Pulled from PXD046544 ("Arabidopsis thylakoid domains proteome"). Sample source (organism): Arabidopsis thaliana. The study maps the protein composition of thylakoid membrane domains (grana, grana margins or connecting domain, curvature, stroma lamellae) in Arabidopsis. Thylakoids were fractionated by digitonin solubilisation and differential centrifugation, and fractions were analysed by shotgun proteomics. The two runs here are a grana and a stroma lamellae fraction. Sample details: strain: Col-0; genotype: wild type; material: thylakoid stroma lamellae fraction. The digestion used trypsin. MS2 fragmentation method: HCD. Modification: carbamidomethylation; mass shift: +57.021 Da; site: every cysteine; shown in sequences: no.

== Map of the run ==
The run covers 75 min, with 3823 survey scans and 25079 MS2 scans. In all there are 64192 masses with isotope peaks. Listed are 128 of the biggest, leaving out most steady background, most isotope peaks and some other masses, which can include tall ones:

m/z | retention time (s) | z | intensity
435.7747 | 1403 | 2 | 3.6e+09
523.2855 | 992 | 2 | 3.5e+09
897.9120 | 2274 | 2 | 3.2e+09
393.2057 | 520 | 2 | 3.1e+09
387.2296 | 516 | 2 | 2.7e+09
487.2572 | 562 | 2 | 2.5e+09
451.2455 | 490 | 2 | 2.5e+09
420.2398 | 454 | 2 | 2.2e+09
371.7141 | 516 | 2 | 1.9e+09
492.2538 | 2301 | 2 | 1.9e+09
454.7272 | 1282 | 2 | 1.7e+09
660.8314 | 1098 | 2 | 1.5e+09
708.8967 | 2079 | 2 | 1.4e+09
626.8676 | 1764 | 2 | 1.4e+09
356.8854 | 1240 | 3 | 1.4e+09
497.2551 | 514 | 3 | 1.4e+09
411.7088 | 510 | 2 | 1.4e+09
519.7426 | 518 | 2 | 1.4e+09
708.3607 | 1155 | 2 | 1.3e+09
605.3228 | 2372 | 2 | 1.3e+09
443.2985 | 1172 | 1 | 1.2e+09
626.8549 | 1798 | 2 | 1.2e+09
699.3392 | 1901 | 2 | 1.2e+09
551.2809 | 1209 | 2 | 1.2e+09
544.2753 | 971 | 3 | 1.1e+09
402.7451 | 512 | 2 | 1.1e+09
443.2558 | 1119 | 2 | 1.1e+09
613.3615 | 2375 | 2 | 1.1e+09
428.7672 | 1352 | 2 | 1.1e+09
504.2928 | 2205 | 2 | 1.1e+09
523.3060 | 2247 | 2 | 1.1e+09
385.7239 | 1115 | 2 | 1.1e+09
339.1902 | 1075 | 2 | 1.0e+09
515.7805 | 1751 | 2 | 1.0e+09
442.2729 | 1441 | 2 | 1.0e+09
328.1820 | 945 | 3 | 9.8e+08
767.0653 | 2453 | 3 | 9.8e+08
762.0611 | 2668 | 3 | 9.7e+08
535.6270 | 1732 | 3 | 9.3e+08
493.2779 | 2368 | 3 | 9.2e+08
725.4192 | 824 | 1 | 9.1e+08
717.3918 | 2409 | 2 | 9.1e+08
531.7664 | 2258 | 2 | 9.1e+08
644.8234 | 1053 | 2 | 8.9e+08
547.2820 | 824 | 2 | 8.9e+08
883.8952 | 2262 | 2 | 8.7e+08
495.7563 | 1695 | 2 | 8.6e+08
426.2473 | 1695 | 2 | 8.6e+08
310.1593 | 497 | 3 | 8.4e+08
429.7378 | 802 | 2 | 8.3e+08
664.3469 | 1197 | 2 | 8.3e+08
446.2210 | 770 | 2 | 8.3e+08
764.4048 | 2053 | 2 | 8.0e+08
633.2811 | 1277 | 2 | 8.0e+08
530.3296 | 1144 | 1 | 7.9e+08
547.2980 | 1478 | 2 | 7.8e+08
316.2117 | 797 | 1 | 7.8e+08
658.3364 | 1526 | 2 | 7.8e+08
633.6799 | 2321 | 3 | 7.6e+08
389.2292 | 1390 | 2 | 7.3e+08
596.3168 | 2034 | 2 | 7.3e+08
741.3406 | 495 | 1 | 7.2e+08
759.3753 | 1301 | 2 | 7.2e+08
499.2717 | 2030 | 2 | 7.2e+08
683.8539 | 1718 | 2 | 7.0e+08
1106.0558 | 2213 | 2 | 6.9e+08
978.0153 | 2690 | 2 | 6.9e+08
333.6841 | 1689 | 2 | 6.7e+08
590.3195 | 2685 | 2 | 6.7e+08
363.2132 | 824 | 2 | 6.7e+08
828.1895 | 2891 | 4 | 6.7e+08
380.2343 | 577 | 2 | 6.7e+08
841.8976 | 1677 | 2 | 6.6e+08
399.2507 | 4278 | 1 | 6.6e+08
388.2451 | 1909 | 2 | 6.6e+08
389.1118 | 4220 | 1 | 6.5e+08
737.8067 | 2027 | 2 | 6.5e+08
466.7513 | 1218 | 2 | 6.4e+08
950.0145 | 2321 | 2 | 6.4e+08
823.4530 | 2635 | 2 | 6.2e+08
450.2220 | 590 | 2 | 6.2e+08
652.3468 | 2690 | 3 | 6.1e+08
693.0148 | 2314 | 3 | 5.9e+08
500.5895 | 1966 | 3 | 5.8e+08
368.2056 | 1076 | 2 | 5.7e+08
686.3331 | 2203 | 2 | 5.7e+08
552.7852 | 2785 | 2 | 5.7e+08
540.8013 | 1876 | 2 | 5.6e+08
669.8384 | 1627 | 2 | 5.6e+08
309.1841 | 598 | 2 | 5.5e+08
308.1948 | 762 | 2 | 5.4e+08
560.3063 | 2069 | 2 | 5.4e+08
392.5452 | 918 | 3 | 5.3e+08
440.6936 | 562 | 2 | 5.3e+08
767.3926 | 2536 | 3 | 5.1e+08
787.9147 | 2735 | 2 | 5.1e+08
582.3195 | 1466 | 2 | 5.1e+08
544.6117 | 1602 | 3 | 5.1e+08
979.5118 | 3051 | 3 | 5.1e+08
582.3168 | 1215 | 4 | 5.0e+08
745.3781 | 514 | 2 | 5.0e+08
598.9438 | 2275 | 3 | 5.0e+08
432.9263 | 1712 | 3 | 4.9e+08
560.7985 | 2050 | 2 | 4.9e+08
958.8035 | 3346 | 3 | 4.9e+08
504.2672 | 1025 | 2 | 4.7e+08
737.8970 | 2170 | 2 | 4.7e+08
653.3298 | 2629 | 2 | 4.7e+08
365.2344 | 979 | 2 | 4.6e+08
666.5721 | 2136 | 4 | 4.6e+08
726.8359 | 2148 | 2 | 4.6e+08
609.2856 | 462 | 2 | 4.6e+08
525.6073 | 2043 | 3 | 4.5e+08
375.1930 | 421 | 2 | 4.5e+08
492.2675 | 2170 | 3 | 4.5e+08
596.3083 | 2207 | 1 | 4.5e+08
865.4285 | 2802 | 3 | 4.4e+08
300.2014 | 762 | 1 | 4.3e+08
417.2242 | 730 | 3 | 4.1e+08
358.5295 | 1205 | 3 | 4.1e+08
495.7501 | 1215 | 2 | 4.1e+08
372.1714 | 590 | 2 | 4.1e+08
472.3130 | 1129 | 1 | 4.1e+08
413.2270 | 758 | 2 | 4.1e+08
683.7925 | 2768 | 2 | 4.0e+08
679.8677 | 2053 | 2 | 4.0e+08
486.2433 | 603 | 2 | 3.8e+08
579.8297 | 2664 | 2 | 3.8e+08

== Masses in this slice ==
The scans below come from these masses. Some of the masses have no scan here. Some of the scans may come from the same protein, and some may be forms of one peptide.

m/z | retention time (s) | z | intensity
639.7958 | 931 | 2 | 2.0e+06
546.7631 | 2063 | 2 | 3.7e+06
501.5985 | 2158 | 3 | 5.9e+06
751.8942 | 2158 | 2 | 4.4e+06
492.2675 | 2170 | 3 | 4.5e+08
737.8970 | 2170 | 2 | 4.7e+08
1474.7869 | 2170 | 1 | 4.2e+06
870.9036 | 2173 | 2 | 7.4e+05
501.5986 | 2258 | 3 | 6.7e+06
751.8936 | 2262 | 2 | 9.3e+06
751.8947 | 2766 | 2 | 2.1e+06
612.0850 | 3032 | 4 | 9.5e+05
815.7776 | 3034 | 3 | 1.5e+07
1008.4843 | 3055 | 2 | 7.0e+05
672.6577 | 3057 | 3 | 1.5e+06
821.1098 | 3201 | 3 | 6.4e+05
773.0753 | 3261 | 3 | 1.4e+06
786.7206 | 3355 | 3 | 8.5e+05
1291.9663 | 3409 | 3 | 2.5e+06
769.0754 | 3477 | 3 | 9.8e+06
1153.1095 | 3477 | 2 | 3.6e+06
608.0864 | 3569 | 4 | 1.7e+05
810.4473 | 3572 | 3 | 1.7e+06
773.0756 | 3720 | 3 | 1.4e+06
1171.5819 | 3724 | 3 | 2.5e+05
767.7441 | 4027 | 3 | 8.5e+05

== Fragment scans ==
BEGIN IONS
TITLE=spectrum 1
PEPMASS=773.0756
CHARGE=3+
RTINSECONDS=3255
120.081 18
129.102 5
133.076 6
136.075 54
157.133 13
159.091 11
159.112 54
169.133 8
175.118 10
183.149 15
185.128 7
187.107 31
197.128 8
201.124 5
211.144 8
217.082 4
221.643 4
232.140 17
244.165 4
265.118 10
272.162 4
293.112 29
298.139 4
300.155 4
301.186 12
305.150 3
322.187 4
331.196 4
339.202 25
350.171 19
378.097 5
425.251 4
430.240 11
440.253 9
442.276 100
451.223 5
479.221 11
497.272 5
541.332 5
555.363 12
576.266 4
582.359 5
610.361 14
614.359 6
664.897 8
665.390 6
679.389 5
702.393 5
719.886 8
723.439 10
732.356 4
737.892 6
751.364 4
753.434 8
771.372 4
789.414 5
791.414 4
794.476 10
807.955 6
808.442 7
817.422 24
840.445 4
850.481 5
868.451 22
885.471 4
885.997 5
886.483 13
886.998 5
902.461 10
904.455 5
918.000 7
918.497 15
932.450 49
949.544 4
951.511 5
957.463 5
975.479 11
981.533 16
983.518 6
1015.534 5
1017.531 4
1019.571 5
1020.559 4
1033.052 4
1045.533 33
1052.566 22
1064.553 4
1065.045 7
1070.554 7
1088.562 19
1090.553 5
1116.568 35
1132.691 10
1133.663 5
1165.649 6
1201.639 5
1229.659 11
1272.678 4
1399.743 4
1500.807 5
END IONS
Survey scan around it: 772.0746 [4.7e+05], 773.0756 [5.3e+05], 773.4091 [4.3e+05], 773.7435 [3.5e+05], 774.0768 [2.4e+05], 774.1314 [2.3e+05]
Sequences that fit:
* SVYEPLQTGLIAIDS(fo)M(ox)IPIGR (90%)
Source protein: ATP synthase subunit alpha, chloroplastic (atpA, P56757)
Peak assignments: 136.075 = immonium Y, 157.133 = internal-IA-CO, 159.112 = a_2, 175.118 = y_1, 183.149 = internal-PL-CO, 185.128 = internal-IA, 187.107 = b_2, 211.144 = internal-PL, 221.643 = y_4++, 232.140 = y_2, 265.118 = internal-YE-CO, 272.162 = internal-TGL, 293.112 = internal-YE, 300.155 = internal-AID, 339.202 = internal-PLQ, 350.171 = b_3, 378.097 = internal-DS(fo)M(ox), 425.251 = y_4-NH3, 440.253 = internal-PLQT, 442.276 = y_4, 479.221 = b_4, 497.272 = internal-PLQTG, 555.363 = y_5, 576.266 = b_5, 702.393 = y_6, 868.451 = y_8-CH4SO, 932.450 = y_8, 957.463 = b_9-H2O, 975.479 = b_9, 981.533 = y_9-CH4SO, 1045.533 = y_9, 1052.566 = y_10-CH4SO, 1070.554 = b_10-H2O, 1088.562 = b_10, 1116.568 = y_10, 1165.649 = y_11-CH4SO, 1201.639 = b_11, 1229.659 = y_11, 1272.678 = b_12, 1399.743 = y_13, 1500.807 = b_14

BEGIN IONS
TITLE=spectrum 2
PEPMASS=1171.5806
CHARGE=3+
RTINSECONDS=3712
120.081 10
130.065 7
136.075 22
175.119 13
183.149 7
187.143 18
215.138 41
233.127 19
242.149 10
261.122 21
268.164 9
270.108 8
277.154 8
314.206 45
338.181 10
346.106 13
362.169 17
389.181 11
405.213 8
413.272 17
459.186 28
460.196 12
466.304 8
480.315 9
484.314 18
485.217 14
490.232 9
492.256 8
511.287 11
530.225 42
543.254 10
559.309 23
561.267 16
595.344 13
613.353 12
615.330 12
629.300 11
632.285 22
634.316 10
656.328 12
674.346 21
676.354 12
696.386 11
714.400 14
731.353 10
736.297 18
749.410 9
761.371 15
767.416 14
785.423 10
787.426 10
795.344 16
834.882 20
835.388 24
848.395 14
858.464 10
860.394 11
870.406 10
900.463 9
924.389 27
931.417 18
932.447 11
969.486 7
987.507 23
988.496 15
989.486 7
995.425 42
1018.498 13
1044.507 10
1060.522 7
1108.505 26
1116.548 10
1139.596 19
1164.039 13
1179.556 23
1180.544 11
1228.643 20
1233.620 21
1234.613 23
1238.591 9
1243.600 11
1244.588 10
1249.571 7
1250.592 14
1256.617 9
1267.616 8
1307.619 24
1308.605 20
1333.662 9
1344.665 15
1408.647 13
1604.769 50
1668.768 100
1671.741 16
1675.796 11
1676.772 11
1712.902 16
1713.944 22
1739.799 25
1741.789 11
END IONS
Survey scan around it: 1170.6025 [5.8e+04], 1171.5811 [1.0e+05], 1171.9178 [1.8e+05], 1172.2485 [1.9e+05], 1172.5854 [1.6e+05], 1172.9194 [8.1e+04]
Sequences that fit:
* TIVVAETADSPATLQYLAPYTGAALAEYFM(ox)YR (99%)
Source protein: ATP synthase subunit alpha, chloroplastic (atpA, P56757)
Peak assignments: 120.081 = immonium F, 136.075 = immonium Y, 175.119 = y_1, 187.143 = a_2, 215.138 = b_2, 233.127 = internal-PY-CO, 242.149 = internal-LQ, 261.122 = internal-PY, 277.154 = internal-YL, 314.206 = b_3, 338.181 = y_2, 362.169 = internal-PYT, 405.213 = internal-LQY, 413.272 = b_4, 466.304 = b_5-H2O, 484.314 = b_5, 485.217 = y_3, 490.232 = internal-PYTGA, 511.287 = internal-PATLQ, 561.267 = internal-PYTGAA, 595.344 = b_6-H2O, 613.353 = b_6, 632.285 = y_4, 674.346 = internal-PATLQY, 696.386 = b_7-H2O, 714.400 = b_7, 731.353 = y_5-CH4SO, 767.416 = b_8-H2O, 795.344 = y_5, 834.882 = y_14++, 835.388 = y_14++ isotope, 860.394 = y_6-CH4SO, 870.406 = y_15++, 900.463 = b_9, 924.389 = y_6, 969.486 = b_10-H2O, 987.507 = b_10, 995.425 = y_7, 1044.507 = y_8-CH4SO, 1108.505 = y_8, 1179.556 = y_9, 1228.643 = a_13, 1243.600 = y_11-CH4SO, 1250.592 = y_10, 1256.617 = b_13, 1307.619 = y_11, 1408.647 = y_12, 1604.769 = y_14-CH4SO, 1668.768 = y_14, 1675.796 = y_15-CH4SO, 1739.799 = y_15

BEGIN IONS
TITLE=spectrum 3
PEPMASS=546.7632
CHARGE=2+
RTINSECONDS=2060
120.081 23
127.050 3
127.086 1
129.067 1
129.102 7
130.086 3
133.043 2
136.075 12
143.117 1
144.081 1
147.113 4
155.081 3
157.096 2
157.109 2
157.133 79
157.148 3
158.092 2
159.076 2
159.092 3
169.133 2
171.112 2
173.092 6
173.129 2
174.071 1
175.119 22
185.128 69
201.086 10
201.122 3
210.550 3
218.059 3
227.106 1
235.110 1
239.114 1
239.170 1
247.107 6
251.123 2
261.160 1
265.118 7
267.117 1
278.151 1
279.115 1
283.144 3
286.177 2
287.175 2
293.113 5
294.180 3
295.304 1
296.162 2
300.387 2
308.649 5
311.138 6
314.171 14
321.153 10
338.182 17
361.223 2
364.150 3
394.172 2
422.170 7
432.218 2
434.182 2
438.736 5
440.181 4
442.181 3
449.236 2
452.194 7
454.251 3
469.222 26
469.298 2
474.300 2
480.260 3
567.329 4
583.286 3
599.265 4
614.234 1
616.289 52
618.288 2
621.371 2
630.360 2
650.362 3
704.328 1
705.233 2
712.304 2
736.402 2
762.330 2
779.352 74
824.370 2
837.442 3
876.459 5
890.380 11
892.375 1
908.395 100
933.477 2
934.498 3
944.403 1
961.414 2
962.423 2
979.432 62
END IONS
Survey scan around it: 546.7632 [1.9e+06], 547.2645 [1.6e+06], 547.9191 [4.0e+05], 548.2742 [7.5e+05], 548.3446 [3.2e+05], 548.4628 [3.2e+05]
Sequences that fit:
* LAEYFMYR (99%)
Source protein: ATP synthase subunit alpha, chloroplastic (atpA, P56757)
Peak assignments: 120.081 = immonium F, 136.075 = immonium Y, 157.109 = y_1-H2O, 157.133 = a_2, 158.092 = y_1-NH3, 173.092 = internal-AE-CO, 175.119 = y_1, 185.128 = b_2, 201.086 = internal-AE, 251.123 = internal-FM-CO, 265.118 = internal-EY-CO, 279.115 = internal-FM, 283.144 = internal-YF-CO, 286.177 = a_3, 293.113 = internal-EY, 296.162 = b_3-H2O, 308.649 = y_4++, 311.138 = internal-YF, 314.171 = b_3, 321.153 = y_2-NH3, 338.182 = y_2, 364.150 = internal-AEY, 422.170 = internal-EYF-H2O, 440.181 = internal-EYF, 442.181 = internal-YFM, 452.194 = y_3-NH3, 469.222 = y_3, 599.265 = y_4-NH3, 616.289 = y_4, 762.330 = y_5-NH3, 779.352 = y_5, 890.380 = y_6-H2O, 908.395 = y_6, 961.414 = y_7-H2O, 962.423 = y_7-H2O isotope, 979.432 = y_7

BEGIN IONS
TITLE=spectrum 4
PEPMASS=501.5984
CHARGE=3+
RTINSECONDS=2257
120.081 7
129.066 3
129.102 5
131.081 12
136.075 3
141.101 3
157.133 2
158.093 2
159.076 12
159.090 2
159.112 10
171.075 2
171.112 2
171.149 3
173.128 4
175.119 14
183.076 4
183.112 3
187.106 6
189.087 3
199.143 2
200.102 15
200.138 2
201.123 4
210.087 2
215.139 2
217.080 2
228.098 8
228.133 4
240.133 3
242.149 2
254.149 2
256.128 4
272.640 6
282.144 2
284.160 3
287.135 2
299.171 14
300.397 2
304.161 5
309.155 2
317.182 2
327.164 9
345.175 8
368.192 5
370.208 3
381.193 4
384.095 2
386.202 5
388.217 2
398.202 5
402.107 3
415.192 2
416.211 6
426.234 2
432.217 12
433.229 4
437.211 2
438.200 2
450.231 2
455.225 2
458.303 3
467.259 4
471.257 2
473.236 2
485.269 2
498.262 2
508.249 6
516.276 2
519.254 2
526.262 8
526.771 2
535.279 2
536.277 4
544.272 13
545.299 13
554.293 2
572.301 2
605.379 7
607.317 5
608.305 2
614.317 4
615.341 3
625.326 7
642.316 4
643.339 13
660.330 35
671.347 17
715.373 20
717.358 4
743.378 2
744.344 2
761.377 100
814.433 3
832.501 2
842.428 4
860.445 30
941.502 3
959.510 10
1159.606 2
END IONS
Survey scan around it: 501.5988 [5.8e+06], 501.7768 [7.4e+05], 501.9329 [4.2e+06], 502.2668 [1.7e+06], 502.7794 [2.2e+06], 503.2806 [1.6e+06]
Sequences that fit:
* ASSVAQVVTS(fo)LQER (90%)
Source protein: ATP synthase subunit alpha, chloroplastic (atpA, P56757)
Peak assignments: 131.081 = a_2, 158.093 = y_1-NH3, 159.076 = b_2, 159.112 = internal-SV-CO, 171.112 = internal-VA, 171.149 = internal-VV-CO, 173.128 = internal-VT-CO, 175.119 = y_1, 183.112 = internal-VT-H2O, 187.106 = internal-SV, 189.087 = internal-TS(fo)-CO, 199.143 = internal-VV, 200.102 = internal-AQ, 200.138 = internal-QV-CO, 201.123 = internal-VT, 217.080 = internal-TS(fo), 228.098 = b_3-H2O, 228.133 = internal-QV, 242.149 = internal-LQ, 287.135 = y_2-NH3, 299.171 = internal-VAQ, 304.161 = y_2, 317.182 = a_4, 327.164 = b_4-H2O, 345.175 = b_4, 381.193 = y_6++, 386.202 = internal-SVAQ, 388.217 = a_5, 398.202 = b_5-H2O, 415.192 = y_3-NH3, 416.211 = b_5, 432.217 = y_3, 471.257 = y_8-H2O++, 516.276 = a_6, 526.262 = b_6-H2O, 535.279 = y_9-H2O++, 544.272 = b_6, 545.299 = y_4, 615.341 = a_7, 625.326 = b_7-H2O, 642.316 = y_5-H2O, 643.339 = b_7, 660.330 = y_5, 744.344 = y_6-NH3, 761.377 = y_6, 842.428 = y_7-H2O, 860.445 = y_7, 941.502 = y_8-H2O, 959.510 = y_8

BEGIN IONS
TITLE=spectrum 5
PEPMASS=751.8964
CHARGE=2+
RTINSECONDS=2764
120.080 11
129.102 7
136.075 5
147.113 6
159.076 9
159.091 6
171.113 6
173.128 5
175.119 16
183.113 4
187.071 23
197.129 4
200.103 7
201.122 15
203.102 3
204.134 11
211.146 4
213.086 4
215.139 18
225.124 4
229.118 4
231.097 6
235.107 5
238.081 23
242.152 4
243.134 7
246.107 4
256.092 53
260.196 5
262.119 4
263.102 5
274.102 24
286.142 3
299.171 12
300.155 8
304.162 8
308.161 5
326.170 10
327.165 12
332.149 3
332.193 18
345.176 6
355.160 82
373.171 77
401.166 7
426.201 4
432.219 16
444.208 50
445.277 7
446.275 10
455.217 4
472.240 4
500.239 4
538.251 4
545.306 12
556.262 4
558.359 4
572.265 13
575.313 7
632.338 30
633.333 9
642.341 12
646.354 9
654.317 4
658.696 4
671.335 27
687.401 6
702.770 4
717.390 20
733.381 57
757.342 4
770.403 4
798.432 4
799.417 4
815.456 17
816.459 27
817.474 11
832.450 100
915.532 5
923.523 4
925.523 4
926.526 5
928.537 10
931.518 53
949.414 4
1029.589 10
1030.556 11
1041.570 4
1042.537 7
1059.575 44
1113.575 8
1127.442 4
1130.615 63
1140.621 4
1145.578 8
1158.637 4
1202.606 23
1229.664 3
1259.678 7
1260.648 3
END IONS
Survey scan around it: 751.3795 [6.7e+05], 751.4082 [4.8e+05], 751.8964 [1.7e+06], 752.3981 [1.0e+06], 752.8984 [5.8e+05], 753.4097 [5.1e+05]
The same neutral mass as scan 4, in a different charge state, but 8 min later. A modification may sit on another residue here, which would move the fragments between the two sites. Recurring here: that scan's y_1, y_2, y_3 and y_4.
Sequences that fit:
* (fo)-ASSVAQVVTSLQER (75%)
* AS(fo)SVAQVVTSLQER (10%)
The doubt is over which residue is modified.
Source protein: ATP synthase subunit alpha, chloroplastic (atpA, P56757)
Peak assignments for the leading candidate: 159.076 = a_2, 171.113 = internal-VA, 173.128 = internal-VT-CO, 175.119 = y_1, 183.113 = internal-VT-H2O, 187.071 = b_2, 200.103 = internal-AQ, 201.122 = internal-VT, 246.107 = a_3, 256.092 = b_3-H2O, 274.102 = b_3, 299.171 = internal-VAQ, 304.162 = y_2, 345.176 = a_4, 355.160 = b_4-H2O, 373.171 = b_4, 426.201 = b_5-H2O, 432.219 = y_3, 444.208 = b_5, 545.306 = y_4, 572.265 = b_6, 632.338 = y_5, 671.335 = b_7, 733.381 = y_6, 770.403 = b_8, 832.450 = y_7, 931.518 = y_8, 1041.570 = y_9-H2O, 1059.575 = y_9, 1130.615 = y_10

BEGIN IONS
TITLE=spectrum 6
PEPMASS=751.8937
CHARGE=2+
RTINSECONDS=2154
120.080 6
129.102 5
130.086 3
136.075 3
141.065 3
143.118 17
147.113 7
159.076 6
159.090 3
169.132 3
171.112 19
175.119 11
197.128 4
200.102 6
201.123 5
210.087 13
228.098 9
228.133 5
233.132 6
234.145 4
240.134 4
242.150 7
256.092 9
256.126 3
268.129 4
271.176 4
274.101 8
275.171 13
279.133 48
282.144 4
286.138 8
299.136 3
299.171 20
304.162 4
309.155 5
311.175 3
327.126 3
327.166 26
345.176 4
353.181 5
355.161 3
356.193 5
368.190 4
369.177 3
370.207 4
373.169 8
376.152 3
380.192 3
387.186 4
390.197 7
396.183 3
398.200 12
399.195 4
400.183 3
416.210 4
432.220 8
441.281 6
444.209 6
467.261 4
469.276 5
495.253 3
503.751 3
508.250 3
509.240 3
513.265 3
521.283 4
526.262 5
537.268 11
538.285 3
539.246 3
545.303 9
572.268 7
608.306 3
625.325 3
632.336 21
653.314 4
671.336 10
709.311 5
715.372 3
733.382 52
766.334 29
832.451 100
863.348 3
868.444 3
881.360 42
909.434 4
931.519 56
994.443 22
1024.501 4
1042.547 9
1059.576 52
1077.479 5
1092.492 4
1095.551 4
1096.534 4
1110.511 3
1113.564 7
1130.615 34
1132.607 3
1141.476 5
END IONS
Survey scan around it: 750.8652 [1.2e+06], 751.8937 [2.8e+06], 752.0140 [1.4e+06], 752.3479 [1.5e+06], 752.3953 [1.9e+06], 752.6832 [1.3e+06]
The same neutral mass as scan 4, in a different charge state, but 2 min earlier. A modification may sit on another residue here, which would move the fragments between the two sites. The peaks in common include that scan's b_2, y_1, y_2, y_3 and y_4.
Sequences that fit:
* ASS(fo)VAQVVTSLQER (85%)
Source protein: ATP synthase subunit alpha, chloroplastic (atpA, P56757)
Peak assignments: 141.065 = b_2-H2O, 143.118 = internal-VA-CO, 159.076 = b_2, 171.112 = internal-VA, 175.119 = y_1, 200.102 = internal-AQ, 201.123 = internal-VT, 228.133 = internal-QV, 242.150 = internal-LQ, 256.092 = b_3-H2O, 268.129 = internal-S(fo)VA-H2O, 274.101 = b_3, 286.138 = internal-S(fo)VA, 299.171 = internal-VAQ, 304.162 = y_2, 345.176 = a_4, 355.161 = b_4-H2O, 373.169 = b_4, 416.210 = a_5, 432.220 = y_3, 444.209 = b_5, 521.283 = y_9-H2O++, 545.303 = y_4, 572.268 = b_6, 632.336 = y_5, 671.336 = b_7, 715.372 = y_6-H2O, 733.382 = y_6, 832.451 = y_7, 931.519 = y_8, 1042.547 = y_9-NH3, 1059.576 = y_9, 1130.615 = y_10

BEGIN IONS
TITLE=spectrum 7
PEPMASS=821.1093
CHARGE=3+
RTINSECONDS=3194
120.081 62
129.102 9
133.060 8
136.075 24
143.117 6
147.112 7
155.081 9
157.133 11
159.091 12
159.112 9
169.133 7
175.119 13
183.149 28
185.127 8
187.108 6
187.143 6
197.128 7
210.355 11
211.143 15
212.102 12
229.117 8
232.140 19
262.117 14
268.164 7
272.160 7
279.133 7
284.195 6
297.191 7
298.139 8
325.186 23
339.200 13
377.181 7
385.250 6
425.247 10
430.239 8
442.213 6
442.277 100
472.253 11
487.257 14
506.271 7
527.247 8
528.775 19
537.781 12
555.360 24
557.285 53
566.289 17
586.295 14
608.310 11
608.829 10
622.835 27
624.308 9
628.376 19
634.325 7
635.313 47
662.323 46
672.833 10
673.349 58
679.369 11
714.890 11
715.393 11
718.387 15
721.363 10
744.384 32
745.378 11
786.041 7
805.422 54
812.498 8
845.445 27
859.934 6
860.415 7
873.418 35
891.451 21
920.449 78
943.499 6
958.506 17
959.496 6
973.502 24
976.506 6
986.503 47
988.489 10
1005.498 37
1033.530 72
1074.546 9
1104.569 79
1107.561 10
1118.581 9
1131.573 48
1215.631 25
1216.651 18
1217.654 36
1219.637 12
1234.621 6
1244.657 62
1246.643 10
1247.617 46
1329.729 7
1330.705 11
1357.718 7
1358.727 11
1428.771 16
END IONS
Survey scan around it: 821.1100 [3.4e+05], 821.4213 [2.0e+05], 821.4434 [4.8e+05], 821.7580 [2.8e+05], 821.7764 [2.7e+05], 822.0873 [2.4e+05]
Relative to scan 1, the neutral mass is about 144.10 Da heavier. Shared peaks include scan 1's y_1, y_2, y_4 and y_5.
Sequences that fit:
* RSVYEPLQTGLIAIDSM(diox)IPIGR (90%)
Source protein: ATP synthase subunit alpha, chloroplastic (atpA, P56757)
Peak assignments: 136.075 = immonium Y, 157.133 = internal-IA-CO, 159.112 = internal-SV-CO, 175.119 = y_1, 183.149 = internal-PL-CO, 185.127 = internal-IA, 187.108 = internal-SV, 211.143 = internal-PL, 229.117 = internal-ID, 232.140 = y_2, 268.164 = internal-PIG, 272.160 = internal-TGL, 284.195 = internal-GLI, 339.200 = internal-PLQ, 425.247 = y_4-NH3, 442.277 = y_4, 487.257 = b_8++, 506.271 = b_4, 528.775 = b_9-H2O++, 537.781 = b_9++, 555.360 = y_5, 557.285 = b_10-H2O++, 566.289 = b_10++, 622.835 = b_11++, 635.313 = b_5, 679.369 = b_12++, 714.890 = b_13++, 715.393 = b_13++ isotope, 718.387 = y_6, 805.422 = y_7, 845.445 = b_7, 920.449 = y_8, 973.502 = b_8, 1033.530 = y_9, 1074.546 = b_9, 1104.569 = y_10, 1131.573 = b_10, 1217.654 = y_11, 1244.657 = b_11, 1428.771 = b_13

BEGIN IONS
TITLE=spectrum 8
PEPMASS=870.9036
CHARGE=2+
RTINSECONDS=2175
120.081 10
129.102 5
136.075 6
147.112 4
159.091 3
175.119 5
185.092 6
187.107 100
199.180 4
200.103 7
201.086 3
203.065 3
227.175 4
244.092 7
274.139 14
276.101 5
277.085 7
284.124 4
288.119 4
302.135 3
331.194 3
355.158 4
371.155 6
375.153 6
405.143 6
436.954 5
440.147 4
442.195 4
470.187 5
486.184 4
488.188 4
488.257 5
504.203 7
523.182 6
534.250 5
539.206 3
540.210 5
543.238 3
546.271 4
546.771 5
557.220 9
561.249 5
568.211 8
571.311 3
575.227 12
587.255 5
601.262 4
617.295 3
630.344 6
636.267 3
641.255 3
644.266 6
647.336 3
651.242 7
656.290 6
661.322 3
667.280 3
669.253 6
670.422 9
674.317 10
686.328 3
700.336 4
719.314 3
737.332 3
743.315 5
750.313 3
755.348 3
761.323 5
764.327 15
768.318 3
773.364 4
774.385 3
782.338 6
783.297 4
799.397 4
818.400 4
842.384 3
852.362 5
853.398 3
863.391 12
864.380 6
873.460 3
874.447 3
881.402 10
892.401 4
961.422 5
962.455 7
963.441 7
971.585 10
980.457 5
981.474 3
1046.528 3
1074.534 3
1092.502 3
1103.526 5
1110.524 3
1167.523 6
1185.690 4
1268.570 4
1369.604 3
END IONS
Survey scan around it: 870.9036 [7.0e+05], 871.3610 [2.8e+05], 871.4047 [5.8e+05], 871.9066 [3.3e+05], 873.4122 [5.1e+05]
Sequences that fit:
* GAM(ox)EYTIVVAETADSPA (99%)
Source protein: ATP synthase subunit alpha, chloroplastic (atpA, P56757)
Peak assignments: 136.075 = immonium Y, 187.107 = y_2, 274.139 = y_3, 276.101 = b_3, 284.124 = internal-AET-H2O, 288.119 = internal-TAD, 302.135 = internal-AET, 371.155 = y_4-H2O, 375.153 = internal-TADS, 405.143 = b_4, 440.147 = internal-M(ox)EY, 442.195 = y_5-H2O, 540.210 = a_5, 543.238 = y_6-H2O, 561.249 = y_6, 568.211 = b_5, 641.255 = a_6, 651.242 = b_6-H2O, 669.253 = b_6, 743.315 = y_8-H2O, 761.323 = y_8, 764.327 = b_7-H2O, 782.338 = b_7, 842.384 = y_9-H2O, 863.391 = b_8-H2O, 881.402 = b_8, 962.455 = b_9-H2O

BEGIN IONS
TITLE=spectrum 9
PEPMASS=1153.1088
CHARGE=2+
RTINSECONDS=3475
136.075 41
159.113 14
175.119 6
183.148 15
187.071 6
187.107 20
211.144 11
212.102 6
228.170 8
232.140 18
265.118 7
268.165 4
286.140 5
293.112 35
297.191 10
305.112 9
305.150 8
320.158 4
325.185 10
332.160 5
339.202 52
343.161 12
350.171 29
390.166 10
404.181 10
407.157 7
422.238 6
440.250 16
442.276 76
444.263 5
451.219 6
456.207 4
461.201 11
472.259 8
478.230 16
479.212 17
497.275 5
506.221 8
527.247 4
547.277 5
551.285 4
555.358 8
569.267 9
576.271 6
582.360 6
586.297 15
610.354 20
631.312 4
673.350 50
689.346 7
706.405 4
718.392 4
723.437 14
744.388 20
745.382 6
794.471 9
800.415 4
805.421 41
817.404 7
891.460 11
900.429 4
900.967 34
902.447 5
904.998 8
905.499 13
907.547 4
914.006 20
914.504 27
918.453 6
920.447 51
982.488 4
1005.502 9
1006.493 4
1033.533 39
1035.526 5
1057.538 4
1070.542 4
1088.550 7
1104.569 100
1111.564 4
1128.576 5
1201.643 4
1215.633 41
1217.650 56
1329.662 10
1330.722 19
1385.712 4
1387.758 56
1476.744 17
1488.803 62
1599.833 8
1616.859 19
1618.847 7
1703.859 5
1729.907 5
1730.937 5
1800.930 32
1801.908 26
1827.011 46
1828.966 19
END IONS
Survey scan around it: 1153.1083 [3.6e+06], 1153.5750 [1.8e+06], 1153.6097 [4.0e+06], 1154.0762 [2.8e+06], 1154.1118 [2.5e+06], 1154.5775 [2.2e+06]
Compared with scan 7, this peptide measures about 156.10 Da lighter. Shared peaks include that scan's y_4, y_5, y_6, y_7, y_8, y_9, y_10 and y_11. Shifted by that mass: that scan's b_4 to 350.171 (b_3 here), b_5 to 479.212 (b_4 here), b_7 to 689.346 (b_6 here), b_8 to 817.404 (b_7 here), b_9 to 918.453 (b_8 here).
Sequences that fit:
* SVYEPLQTGLIAIDSM(diox)IPIGR (90%)
Source protein: ATP synthase subunit alpha, chloroplastic (atpA, P56757)
Peak assignments: 136.075 = immonium Y, 159.113 = a_2, 175.119 = y_1, 183.148 = internal-PL-CO, 187.107 = b_2, 211.144 = internal-PL, 232.140 = y_2, 265.118 = internal-YE-CO, 268.165 = internal-PIG, 293.112 = internal-YE, 332.160 = b_3-H2O, 339.202 = internal-PLQ, 350.171 = b_3, 390.166 = internal-YEP, 440.250 = internal-PLQT, 442.276 = y_4, 451.219 = a_4, 461.201 = b_4-H2O, 479.212 = b_4, 555.358 = y_5, 576.271 = b_5, 610.354 = internal-PLQTGL, 689.346 = b_6, 718.392 = y_6, 800.415 = y_15-NH3++, 805.421 = y_7, 817.404 = b_7, 904.998 = y_17-H2O++, 905.499 = y_17-NH3++, 914.006 = y_17++, 914.504 = y_17++ isotope, 918.453 = b_8, 920.447 = y_8, 1033.533 = y_9, 1070.542 = b_10-H2O, 1088.550 = b_10, 1104.569 = y_10, 1201.643 = b_11, 1217.650 = y_11, 1387.758 = y_13, 1488.803 = y_14, 1599.833 = y_15-NH3, 1616.859 = y_15, 1827.011 = y_17

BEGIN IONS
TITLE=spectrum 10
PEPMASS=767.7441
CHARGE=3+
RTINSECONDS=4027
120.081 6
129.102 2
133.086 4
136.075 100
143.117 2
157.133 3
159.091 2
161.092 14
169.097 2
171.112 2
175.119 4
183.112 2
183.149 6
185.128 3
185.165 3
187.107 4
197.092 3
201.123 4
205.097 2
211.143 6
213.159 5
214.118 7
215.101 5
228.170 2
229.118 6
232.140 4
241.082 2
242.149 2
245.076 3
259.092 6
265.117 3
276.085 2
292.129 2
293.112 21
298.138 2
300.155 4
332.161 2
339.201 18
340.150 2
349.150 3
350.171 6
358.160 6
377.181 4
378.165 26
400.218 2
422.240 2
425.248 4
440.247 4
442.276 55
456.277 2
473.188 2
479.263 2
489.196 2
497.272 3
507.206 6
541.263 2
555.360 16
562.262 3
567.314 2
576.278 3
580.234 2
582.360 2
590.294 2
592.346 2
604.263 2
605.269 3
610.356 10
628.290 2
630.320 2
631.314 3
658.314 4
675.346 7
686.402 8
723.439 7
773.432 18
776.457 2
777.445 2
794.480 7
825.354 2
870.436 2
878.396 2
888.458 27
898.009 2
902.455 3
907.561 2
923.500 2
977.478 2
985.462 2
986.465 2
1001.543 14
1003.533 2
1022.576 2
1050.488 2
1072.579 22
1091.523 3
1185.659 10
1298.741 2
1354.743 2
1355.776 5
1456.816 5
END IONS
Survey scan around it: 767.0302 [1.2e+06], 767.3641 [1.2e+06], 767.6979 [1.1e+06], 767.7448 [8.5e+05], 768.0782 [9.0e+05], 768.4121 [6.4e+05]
Compared with scan 1, the neutral mass is about 15.99 Da lighter. The peaks in common include scan 1's y_1, y_2, y_4 and y_5. Shifted by that mass: that scan's y_6 to 686.402.
Sequences that fit:
* (fo)-SVYEPLQTGLIAIDSMIPIGR (60%)
* S(fo)VYEPLQTGLIAIDSMIPIGR (25%)
The doubt is over which residue is modified.
Source protein: ATP synthase subunit alpha, chloroplastic (atpA, P56757), if the peptide is right
Peak assignments for the leading candidate: 136.075 = immonium Y, 143.117 = internal-GL-CO, 157.133 = internal-IA-CO, 171.112 = internal-GL, 175.119 = y_1, 183.149 = internal-PL-CO, 185.128 = internal-IA, 187.107 = a_2, 197.092 = b_2-H2O, 201.123 = internal-ID-CO, 211.143 = internal-PL, 215.101 = b_2, 229.118 = internal-ID, 232.140 = y_2, 242.149 = internal-LQ, 265.117 = internal-YE-CO, 293.112 = internal-YE, 300.155 = internal-AID, 332.161 = internal-SMI, 339.201 = internal-PLQ, 350.171 = a_3, 378.165 = b_3, 400.218 = internal-LQTG, 425.248 = y_4-NH3, 440.247 = internal-PLQT, 442.276 = y_4, 489.196 = b_4-H2O, 497.272 = internal-PLQTG, 507.206 = b_4, 555.360 = y_5, 604.263 = b_5, 610.356 = internal-PLQTGL, 686.402 = y_6, 773.432 = y_7, 888.458 = y_8, 898.009 = y_17++, 985.462 = b_9-H2O, 986.465 = b_9-H2O isotope, 1001.543 = y_9, 1072.579 = y_10, 1185.659 = y_11, 1298.741 = y_12, 1355.776 = y_13, 1456.816 = y_14

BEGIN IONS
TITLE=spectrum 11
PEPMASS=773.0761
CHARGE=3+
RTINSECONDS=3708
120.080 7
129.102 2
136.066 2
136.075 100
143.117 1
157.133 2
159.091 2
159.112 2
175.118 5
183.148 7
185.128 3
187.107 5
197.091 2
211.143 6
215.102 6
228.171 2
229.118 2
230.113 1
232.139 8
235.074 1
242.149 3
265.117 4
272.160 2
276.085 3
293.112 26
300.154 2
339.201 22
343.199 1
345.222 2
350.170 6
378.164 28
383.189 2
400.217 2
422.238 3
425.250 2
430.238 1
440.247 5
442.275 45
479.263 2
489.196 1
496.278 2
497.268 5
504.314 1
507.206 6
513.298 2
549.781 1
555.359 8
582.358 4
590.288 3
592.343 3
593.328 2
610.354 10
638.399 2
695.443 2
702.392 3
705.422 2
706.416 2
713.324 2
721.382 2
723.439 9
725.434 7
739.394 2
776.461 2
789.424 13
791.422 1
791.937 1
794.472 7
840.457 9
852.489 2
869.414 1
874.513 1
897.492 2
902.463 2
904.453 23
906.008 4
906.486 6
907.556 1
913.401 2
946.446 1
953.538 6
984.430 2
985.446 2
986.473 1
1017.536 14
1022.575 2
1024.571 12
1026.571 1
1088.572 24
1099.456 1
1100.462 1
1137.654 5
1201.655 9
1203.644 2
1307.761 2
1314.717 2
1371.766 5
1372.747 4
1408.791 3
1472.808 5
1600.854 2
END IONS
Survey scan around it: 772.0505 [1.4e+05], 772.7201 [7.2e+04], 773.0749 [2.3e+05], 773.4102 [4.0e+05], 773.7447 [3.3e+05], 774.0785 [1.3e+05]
Same precursor as scan 1, but 8 min later. A modification may sit on another residue here, which would move the fragments between the two sites. Shared peaks include scan 1's y_1, y_2, y_4, y_5 and y_6.
Sequences that fit:
* (fo)-SVYEPLQTGLIAIDSM(ox)IPIGR (60%)
* S(fo)VYEPLQTGLIAIDSM(ox)IPIGR (30%)
The doubt is over which residue is modified.
Source protein: ATP synthase subunit alpha, chloroplastic (atpA, P56757)
Peak assignments for the leading candidate: 136.075 = immonium Y, 157.133 = internal-IA-CO, 175.118 = y_1, 183.148 = internal-PL-CO, 185.128 = internal-IA, 187.107 = a_2, 197.091 = b_2-H2O, 211.143 = internal-PL, 215.102 = b_2, 229.118 = internal-ID, 230.113 = internal-QT, 232.139 = y_2, 235.074 = internal-SM(ox), 242.149 = internal-LQ, 265.117 = internal-YE-CO, 272.160 = internal-TGL, 293.112 = internal-YE, 300.154 = internal-AID, 339.201 = internal-PLQ, 345.222 = y_3, 350.170 = a_3, 378.164 = b_3, 400.217 = internal-LQTG, 425.250 = y_4-NH3, 440.247 = internal-PLQT, 442.275 = y_4, 489.196 = b_4-H2O, 497.268 = internal-PLQTG, 507.206 = b_4, 555.359 = y_5, 610.354 = internal-PLQTGL, 638.399 = y_6-CH4SO, 702.392 = y_6, 789.424 = y_7, 791.937 = y_15-H2O++, 840.457 = y_8-CH4SO, 897.492 = y_17-NH3++, 904.453 = y_8, 906.008 = y_17++, 946.446 = b_8, 953.538 = y_9-CH4SO, 1017.536 = y_9, 1024.571 = y_10-CH4SO, 1088.572 = y_10, 1137.654 = y_11-CH4SO, 1201.655 = y_11, 1307.761 = y_13-CH4SO, 1371.766 = y_13, 1472.808 = y_14, 1600.854 = y_15

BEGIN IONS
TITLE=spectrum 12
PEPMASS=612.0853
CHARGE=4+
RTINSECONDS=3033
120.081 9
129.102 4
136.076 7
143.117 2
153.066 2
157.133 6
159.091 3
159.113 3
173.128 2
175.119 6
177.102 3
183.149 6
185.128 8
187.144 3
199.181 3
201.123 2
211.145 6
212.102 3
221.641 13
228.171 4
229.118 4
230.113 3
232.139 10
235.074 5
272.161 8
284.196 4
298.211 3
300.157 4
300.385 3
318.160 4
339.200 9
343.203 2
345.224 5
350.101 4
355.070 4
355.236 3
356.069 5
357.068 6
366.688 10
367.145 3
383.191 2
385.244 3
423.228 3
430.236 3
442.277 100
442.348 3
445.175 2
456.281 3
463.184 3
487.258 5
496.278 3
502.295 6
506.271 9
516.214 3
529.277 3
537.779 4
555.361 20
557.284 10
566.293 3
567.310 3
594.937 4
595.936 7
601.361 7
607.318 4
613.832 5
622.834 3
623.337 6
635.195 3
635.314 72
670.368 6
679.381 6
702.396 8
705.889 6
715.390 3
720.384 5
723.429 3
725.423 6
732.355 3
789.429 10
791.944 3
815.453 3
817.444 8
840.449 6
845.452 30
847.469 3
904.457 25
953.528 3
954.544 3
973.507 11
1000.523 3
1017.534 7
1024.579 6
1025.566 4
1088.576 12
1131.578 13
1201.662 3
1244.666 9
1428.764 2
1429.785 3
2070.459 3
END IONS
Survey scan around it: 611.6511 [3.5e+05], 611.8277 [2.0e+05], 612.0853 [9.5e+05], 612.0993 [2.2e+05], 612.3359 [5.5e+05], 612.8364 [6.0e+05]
Relative to scan 7, the neutral mass is about 15.99 Da lighter. Shared peaks include that scan's b_11, b_11++, b_12++, b_13, y_1, y_2, y_4 and y_5. Shifted by that mass: that scan's y_6 to 702.396, y_7 to 789.429, y_8 to 904.457, y_9 to 1017.534, y_10 to 1088.576.
Sequences that fit:
* RSVYEPLQTGLIAIDSM(ox)IPIGR (99%)
Source protein: ATP synthase subunit alpha, chloroplastic (atpA, P56757)
Peak assignments: 136.076 = immonium Y, 157.133 = internal-IA-CO, 175.119 = y_1, 183.149 = internal-PL-CO, 185.128 = internal-IA, 201.123 = internal-ID-CO, 211.145 = internal-PL, 212.102 = internal-QT-H2O, 221.641 = y_4++, 229.118 = internal-ID, 230.113 = internal-QT, 232.139 = y_2, 235.074 = internal-SM(ox), 272.161 = internal-TGL, 284.196 = internal-GLI, 298.211 = internal-LIA, 300.157 = internal-AID, 318.160 = b_5++, 339.200 = internal-PLQ, 343.203 = b_3, 345.224 = y_3, 350.101 = internal-DSM(ox), 355.236 = internal-GLIA, 366.688 = b_6++, 385.244 = internal-TGLI, 423.228 = b_7++, 442.277 = y_4, 463.184 = internal-IDSM(ox), 487.258 = b_8++, 506.271 = b_4, 537.779 = b_9++, 555.361 = y_5, 557.284 = b_10-H2O++, 566.293 = b_10++, 607.318 = a_5, 613.832 = b_11-H2O++, 622.834 = b_11++, 635.314 = b_5, 670.368 = b_12-H2O++, 679.381 = b_12++, 702.396 = y_6, 705.889 = b_13-H2O++, 789.429 = y_7, 791.944 = y_15-H2O++, 845.452 = b_7, 904.457 = y_8, 973.507 = b_8, 1000.523 = y_9-NH3, 1017.534 = y_9, 1024.579 = y_10-CH4SO, 1088.576 = y_10, 1131.578 = b_10, 1201.662 = y_11, 1244.666 = b_11, 1428.764 = b_13

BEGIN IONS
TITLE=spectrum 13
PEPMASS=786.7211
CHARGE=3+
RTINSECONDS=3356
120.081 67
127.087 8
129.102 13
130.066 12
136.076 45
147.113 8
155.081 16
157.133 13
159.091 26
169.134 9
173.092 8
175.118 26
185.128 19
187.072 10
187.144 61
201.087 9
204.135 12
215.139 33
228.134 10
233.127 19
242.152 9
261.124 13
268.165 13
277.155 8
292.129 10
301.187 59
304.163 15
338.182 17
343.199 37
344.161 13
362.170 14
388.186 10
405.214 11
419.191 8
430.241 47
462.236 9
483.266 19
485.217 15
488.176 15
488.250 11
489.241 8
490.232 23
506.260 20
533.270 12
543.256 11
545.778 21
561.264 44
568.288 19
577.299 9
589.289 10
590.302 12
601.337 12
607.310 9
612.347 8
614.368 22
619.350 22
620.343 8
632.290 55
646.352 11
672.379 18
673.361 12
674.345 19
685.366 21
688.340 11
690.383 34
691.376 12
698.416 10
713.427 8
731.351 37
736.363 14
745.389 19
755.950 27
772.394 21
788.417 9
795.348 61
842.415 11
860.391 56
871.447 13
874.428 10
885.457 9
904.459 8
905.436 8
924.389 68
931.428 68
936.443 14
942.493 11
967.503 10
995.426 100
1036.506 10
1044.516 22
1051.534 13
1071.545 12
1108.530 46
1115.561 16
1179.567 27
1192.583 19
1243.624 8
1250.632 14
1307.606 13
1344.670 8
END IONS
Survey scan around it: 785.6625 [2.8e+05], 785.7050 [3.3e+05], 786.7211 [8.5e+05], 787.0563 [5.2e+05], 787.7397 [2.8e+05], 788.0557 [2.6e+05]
Compared with scan 2, this peptide measures about 1154.58 Da lighter. Shared peaks include scan 2's y_1, y_2, y_3, y_4, y_5, y_6, y_7 and y_11.
Sequences that fit:
* TLQYLAPYTGAALAEYFM(ox)YR (99%)
Source protein: ATP synthase subunit alpha, chloroplastic (atpA, P56757)
Peak assignments: 120.081 = immonium F, 136.076 = immonium Y, 157.133 = internal-LA-CO, 173.092 = internal-AE-CO, 175.118 = y_1, 185.128 = internal-LA, 187.144 = a_2, 201.087 = internal-AE, 215.139 = b_2, 233.127 = internal-PY-CO, 242.152 = internal-LQ, 261.124 = internal-PY, 277.155 = internal-YL, 292.129 = internal-QY, 338.182 = y_2, 343.199 = b_3, 344.161 = internal-PYT-H2O, 362.170 = internal-PYT, 405.214 = internal-LQY, 419.191 = internal-PYTG, 485.217 = y_3, 488.250 = b_4-H2O, 490.232 = internal-PYTGA, 506.260 = b_4, 561.264 = internal-PYTGAA, 568.288 = y_4-CH4SO, 601.337 = b_5-H2O, 619.350 = b_5, 632.290 = y_4, 672.379 = b_6-H2O, 673.361 = b_6-NH3, 690.383 = b_6, 731.351 = y_5-CH4SO, 795.348 = y_5, 860.391 = y_6-CH4SO, 924.389 = y_6, 931.428 = y_7-CH4SO, 995.426 = y_7, 1044.516 = y_8-CH4SO, 1051.534 = b_9, 1250.632 = b_12, 1307.606 = y_11

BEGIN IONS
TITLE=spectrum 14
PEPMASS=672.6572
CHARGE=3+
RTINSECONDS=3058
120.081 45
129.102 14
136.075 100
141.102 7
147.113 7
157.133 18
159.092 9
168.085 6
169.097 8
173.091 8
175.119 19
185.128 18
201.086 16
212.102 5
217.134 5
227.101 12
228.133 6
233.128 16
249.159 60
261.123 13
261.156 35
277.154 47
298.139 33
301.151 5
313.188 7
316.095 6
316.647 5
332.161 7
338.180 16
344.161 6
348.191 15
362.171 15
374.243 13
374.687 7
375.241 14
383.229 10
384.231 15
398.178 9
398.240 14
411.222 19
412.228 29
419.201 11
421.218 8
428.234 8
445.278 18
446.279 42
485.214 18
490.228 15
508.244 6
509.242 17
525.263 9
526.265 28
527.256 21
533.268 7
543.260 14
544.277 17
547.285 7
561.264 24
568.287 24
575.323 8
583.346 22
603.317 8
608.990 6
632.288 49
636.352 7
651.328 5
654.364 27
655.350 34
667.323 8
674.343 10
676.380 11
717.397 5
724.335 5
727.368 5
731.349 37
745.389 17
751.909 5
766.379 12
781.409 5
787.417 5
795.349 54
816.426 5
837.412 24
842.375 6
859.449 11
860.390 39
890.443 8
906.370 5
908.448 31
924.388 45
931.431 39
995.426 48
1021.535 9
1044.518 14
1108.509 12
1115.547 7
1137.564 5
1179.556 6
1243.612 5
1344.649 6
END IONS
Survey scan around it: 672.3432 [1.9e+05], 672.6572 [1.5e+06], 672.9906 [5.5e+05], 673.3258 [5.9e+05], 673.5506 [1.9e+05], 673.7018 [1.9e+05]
Against scan 13, this peptide measures about 342.19 Da lighter. The peaks in common include that scan's y_1, y_2, y_3, y_4, y_5, y_6 and y_7. Moved by the same mass: scan 13's b_5 to 277.154 (b_2 here), b_6 to 348.191 (b_3 here), b_12 to 908.448 (b_9 here).
Sequences that fit:
* YLAPYTGAALAEYFM(ox)YR (99%)
Source protein: ATP synthase subunit alpha, chloroplastic (atpA, P56757)
Peak assignments: 120.081 = immonium F, 136.075 = immonium Y, 175.119 = y_1, 249.159 = a_2, 277.154 = b_2, 301.151 = internal-TGAA, 313.188 = internal-GAAL, 316.647 = y_4++, 332.161 = internal-APY, 338.180 = y_2, 344.161 = internal-PYT-H2O, 348.191 = b_3, 362.171 = internal-PYT, 398.178 = y_5++, 421.218 = y_3-CH4SO, 485.214 = y_3, 490.228 = internal-PYTGA, 561.264 = internal-PYTGAA, 568.287 = y_4-CH4SO, 632.288 = y_4, 651.328 = p-CH4SO+++, 731.349 = y_5-CH4SO, 766.379 = b_7, 795.349 = y_5, 837.412 = b_8, 860.390 = y_6-CH4SO, 890.443 = b_9-H2O, 906.370 = y_6-H2O, 908.448 = b_9, 924.388 = y_6, 931.431 = y_7-CH4SO, 995.426 = y_7, 1021.535 = b_10, 1044.518 = y_8-CH4SO, 1108.509 = y_8, 1115.547 = y_9-CH4SO, 1179.556 = y_9, 1243.612 = y_11-CH4SO, 1344.649 = y_12-CH4SO

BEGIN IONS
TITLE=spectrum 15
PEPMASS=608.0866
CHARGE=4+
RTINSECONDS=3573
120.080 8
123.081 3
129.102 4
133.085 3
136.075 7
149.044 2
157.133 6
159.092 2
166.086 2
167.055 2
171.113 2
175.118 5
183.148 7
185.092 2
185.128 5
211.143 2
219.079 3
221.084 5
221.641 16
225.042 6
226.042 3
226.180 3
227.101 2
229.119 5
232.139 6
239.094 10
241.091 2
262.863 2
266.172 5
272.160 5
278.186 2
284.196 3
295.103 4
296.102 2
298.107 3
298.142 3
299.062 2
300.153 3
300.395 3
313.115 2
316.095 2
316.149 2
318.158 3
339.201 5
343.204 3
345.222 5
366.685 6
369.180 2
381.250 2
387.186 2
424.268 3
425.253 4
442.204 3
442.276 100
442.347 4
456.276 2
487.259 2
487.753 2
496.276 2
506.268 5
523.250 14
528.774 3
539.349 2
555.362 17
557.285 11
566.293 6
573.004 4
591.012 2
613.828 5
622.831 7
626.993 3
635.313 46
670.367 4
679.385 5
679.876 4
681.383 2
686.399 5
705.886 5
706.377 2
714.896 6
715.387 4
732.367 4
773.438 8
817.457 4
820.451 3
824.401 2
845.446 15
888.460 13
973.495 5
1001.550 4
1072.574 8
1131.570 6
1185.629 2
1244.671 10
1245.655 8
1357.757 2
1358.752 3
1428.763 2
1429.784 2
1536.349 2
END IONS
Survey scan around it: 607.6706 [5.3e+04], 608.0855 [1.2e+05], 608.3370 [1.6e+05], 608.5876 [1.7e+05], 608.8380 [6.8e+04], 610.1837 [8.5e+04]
Against scan 12, this peptide measures about 15.99 Da lighter. Shared peaks include scan 12's b_12++, b_13, y_1, y_2, y_3, y_4, y_4++ and y_5. Moved by the same mass: scan 12's y_6 to 686.399, y_7 to 773.438, y_8 to 888.460, y_9 to 1001.550, y_10 to 1072.574.
Sequences that fit:
* RSVYEPLQTGLIAIDSMIPIGR (99%)
Source protein: ATP synthase subunit alpha, chloroplastic (atpA, P56757)
Peak assignments: 136.075 = immonium Y, 157.133 = internal-IA-CO, 171.113 = internal-GL, 175.118 = y_1, 183.148 = internal-PL-CO, 185.128 = internal-IA, 211.143 = internal-PL, 219.079 = internal-SM, 221.641 = y_4++, 227.101 = internal-EP, 229.119 = internal-ID, 232.139 = y_2, 272.160 = internal-TGL, 278.186 = y_5++, 284.196 = internal-GLI, 300.153 = internal-AID, 316.149 = internal-IDS, 318.158 = b_5++, 339.201 = internal-PLQ, 343.204 = b_3, 345.222 = y_3, 366.685 = b_6++, 381.250 = internal-IPIG, 387.186 = internal-AIDS, 424.268 = y_4-H2O, 425.253 = y_4-NH3, 442.276 = y_4, 487.259 = b_8++, 506.268 = b_4, 528.774 = b_9-H2O++, 555.362 = y_5, 557.285 = b_10-H2O++, 566.293 = b_10++, 613.828 = b_11-H2O++, 622.831 = b_11++, 635.313 = b_5, 670.367 = b_12-H2O++, 679.385 = b_12++, 686.399 = y_6, 705.886 = b_13-H2O++, 706.377 = b_13-NH3++, 714.896 = b_13++, 732.367 = b_6, 773.438 = y_7, 817.457 = a_7, 820.451 = b_15-NH3++, 845.446 = b_7, 888.460 = y_8, 973.495 = b_8, 1001.550 = y_9, 1072.574 = y_10, 1131.570 = b_10, 1244.671 = b_11, 1357.757 = b_12, 1358.752 = b_12 isotope, 1428.763 = b_13

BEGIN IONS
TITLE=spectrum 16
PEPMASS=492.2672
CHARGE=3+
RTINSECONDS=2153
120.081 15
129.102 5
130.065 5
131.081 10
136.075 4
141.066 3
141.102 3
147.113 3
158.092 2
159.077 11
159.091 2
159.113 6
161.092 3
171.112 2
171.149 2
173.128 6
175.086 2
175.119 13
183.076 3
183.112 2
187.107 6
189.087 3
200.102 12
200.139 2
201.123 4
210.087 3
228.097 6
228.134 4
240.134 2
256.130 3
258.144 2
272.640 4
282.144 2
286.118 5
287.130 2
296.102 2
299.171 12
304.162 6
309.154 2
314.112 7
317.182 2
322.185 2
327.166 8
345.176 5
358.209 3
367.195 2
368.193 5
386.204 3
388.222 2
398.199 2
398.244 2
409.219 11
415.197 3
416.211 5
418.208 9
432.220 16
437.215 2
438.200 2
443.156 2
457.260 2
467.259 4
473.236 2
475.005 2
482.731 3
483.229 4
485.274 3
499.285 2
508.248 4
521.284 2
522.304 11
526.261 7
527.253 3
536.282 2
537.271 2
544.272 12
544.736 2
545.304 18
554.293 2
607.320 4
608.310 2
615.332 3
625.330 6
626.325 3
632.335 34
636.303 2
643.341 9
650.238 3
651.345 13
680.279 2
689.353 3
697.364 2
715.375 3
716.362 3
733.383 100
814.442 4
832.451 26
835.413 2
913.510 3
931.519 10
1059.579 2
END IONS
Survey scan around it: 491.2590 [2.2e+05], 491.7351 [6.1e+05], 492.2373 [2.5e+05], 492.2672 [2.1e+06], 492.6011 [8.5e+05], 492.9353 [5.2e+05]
Against scan 6, this peptide measures about 27.99 Da lighter. The peaks in common include that scan's y_2, y_3, y_4, y_5, y_6, y_7, y_8 and y_9. Shifted by that mass: that scan's b_4 to 345.176, b_5 to 416.211, b_6 to 544.272, b_7 to 643.341.
Sequences that fit:
* ASSVAQVVTSLQER (99%)
Source protein: ATP synthase subunit alpha, chloroplastic (atpA, P56757)
Peak assignments: 131.081 = a_2, 141.066 = b_2-H2O, 158.092 = y_1-NH3, 159.077 = b_2, 159.113 = internal-SV-CO, 161.092 = internal-TS-CO, 171.112 = internal-VA, 173.128 = internal-VT-CO, 175.119 = y_1, 183.112 = internal-VT-H2O, 187.107 = internal-SV, 189.087 = internal-TS, 200.102 = internal-AQ, 200.139 = internal-QV-CO, 201.123 = internal-VT, 228.097 = b_3-H2O, 228.134 = internal-QV, 240.134 = internal-SVA-H2O, 258.144 = internal-SVA, 299.171 = internal-VAQ, 304.162 = y_2, 317.182 = a_4, 327.166 = b_4-H2O, 345.176 = b_4, 367.195 = y_6++, 386.204 = internal-SVAQ, 388.222 = a_5, 398.199 = b_5-H2O, 415.197 = y_3-NH3, 416.211 = b_5, 432.220 = y_3, 457.260 = y_8-H2O++, 521.284 = y_9-H2O++, 526.261 = b_6-H2O, 544.272 = b_6, 545.304 = y_4, 625.330 = b_7-H2O, 632.335 = y_5, 643.341 = b_7, 715.375 = y_6-H2O, 716.362 = y_6-NH3, 733.383 = y_6, 814.442 = y_7-H2O, 832.451 = y_7, 913.510 = y_8-H2O, 931.519 = y_8, 1059.579 = y_9

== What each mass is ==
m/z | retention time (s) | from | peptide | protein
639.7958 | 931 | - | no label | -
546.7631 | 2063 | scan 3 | LAEYFMYR | atpA
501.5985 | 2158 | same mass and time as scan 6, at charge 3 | ASS(fo)VAQVVTSLQER | atpA
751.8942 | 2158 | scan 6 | ASS(fo)VAQVVTSLQER | atpA
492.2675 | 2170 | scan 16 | ASSVAQVVTSLQER | atpA
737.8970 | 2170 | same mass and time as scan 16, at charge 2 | ASSVAQVVTSLQER | atpA
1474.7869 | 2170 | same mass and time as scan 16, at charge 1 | ASSVAQVVTSLQER | atpA
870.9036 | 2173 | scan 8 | GAM(ox)EYTIVVAETADSPA | atpA
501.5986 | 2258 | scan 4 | ASSVAQVVTS(fo)LQER | atpA
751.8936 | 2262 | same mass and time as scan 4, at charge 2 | ASSVAQVVTS(fo)LQER | atpA
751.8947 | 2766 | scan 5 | (fo)-ASSVAQVVTSLQER (site uncertain) | atpA
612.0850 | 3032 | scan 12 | RSVYEPLQTGLIAIDSM(ox)IPIGR | atpA
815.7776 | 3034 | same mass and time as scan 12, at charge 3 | RSVYEPLQTGLIAIDSM(ox)IPIGR | atpA
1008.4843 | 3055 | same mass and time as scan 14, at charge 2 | YLAPYTGAALAEYFM(ox)YR | atpA
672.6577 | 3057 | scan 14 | YLAPYTGAALAEYFM(ox)YR | atpA
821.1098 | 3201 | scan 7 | RSVYEPLQTGLIAIDSM(diox)IPIGR | atpA
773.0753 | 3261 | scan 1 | SVYEPLQTGLIAIDS(fo)M(ox)IPIGR | atpA
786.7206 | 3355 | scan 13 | TLQYLAPYTGAALAEYFM(ox)YR | atpA
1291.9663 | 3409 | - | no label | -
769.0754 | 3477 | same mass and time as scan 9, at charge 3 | SVYEPLQTGLIAIDSM(diox)IPIGR | atpA
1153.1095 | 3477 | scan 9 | SVYEPLQTGLIAIDSM(diox)IPIGR | atpA
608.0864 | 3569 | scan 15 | RSVYEPLQTGLIAIDSMIPIGR | atpA
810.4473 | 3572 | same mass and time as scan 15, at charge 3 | RSVYEPLQTGLIAIDSMIPIGR | atpA
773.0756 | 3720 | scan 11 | (fo)-SVYEPLQTGLIAIDSM(ox)IPIGR (site uncertain) | atpA
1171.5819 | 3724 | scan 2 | TIVVAETADSPATLQYLAPYTGAALAEYFM(ox)YR | atpA
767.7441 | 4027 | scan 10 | (fo)-SVYEPLQTGLIAIDSMIPIGR (uncertain) | atpA, if the peptide is right

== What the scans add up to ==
- Scans 1, 2, 3, 4, 5, 6, 7, 8, 9, 11, 12, 13, 14, 15 and 16: 8 peptides of ATP synthase subunit alpha, chloroplastic (atpA, P56757). These scans cover residues 141-162 and 203-253 of its 507 residues. Scan 10 may belong here too.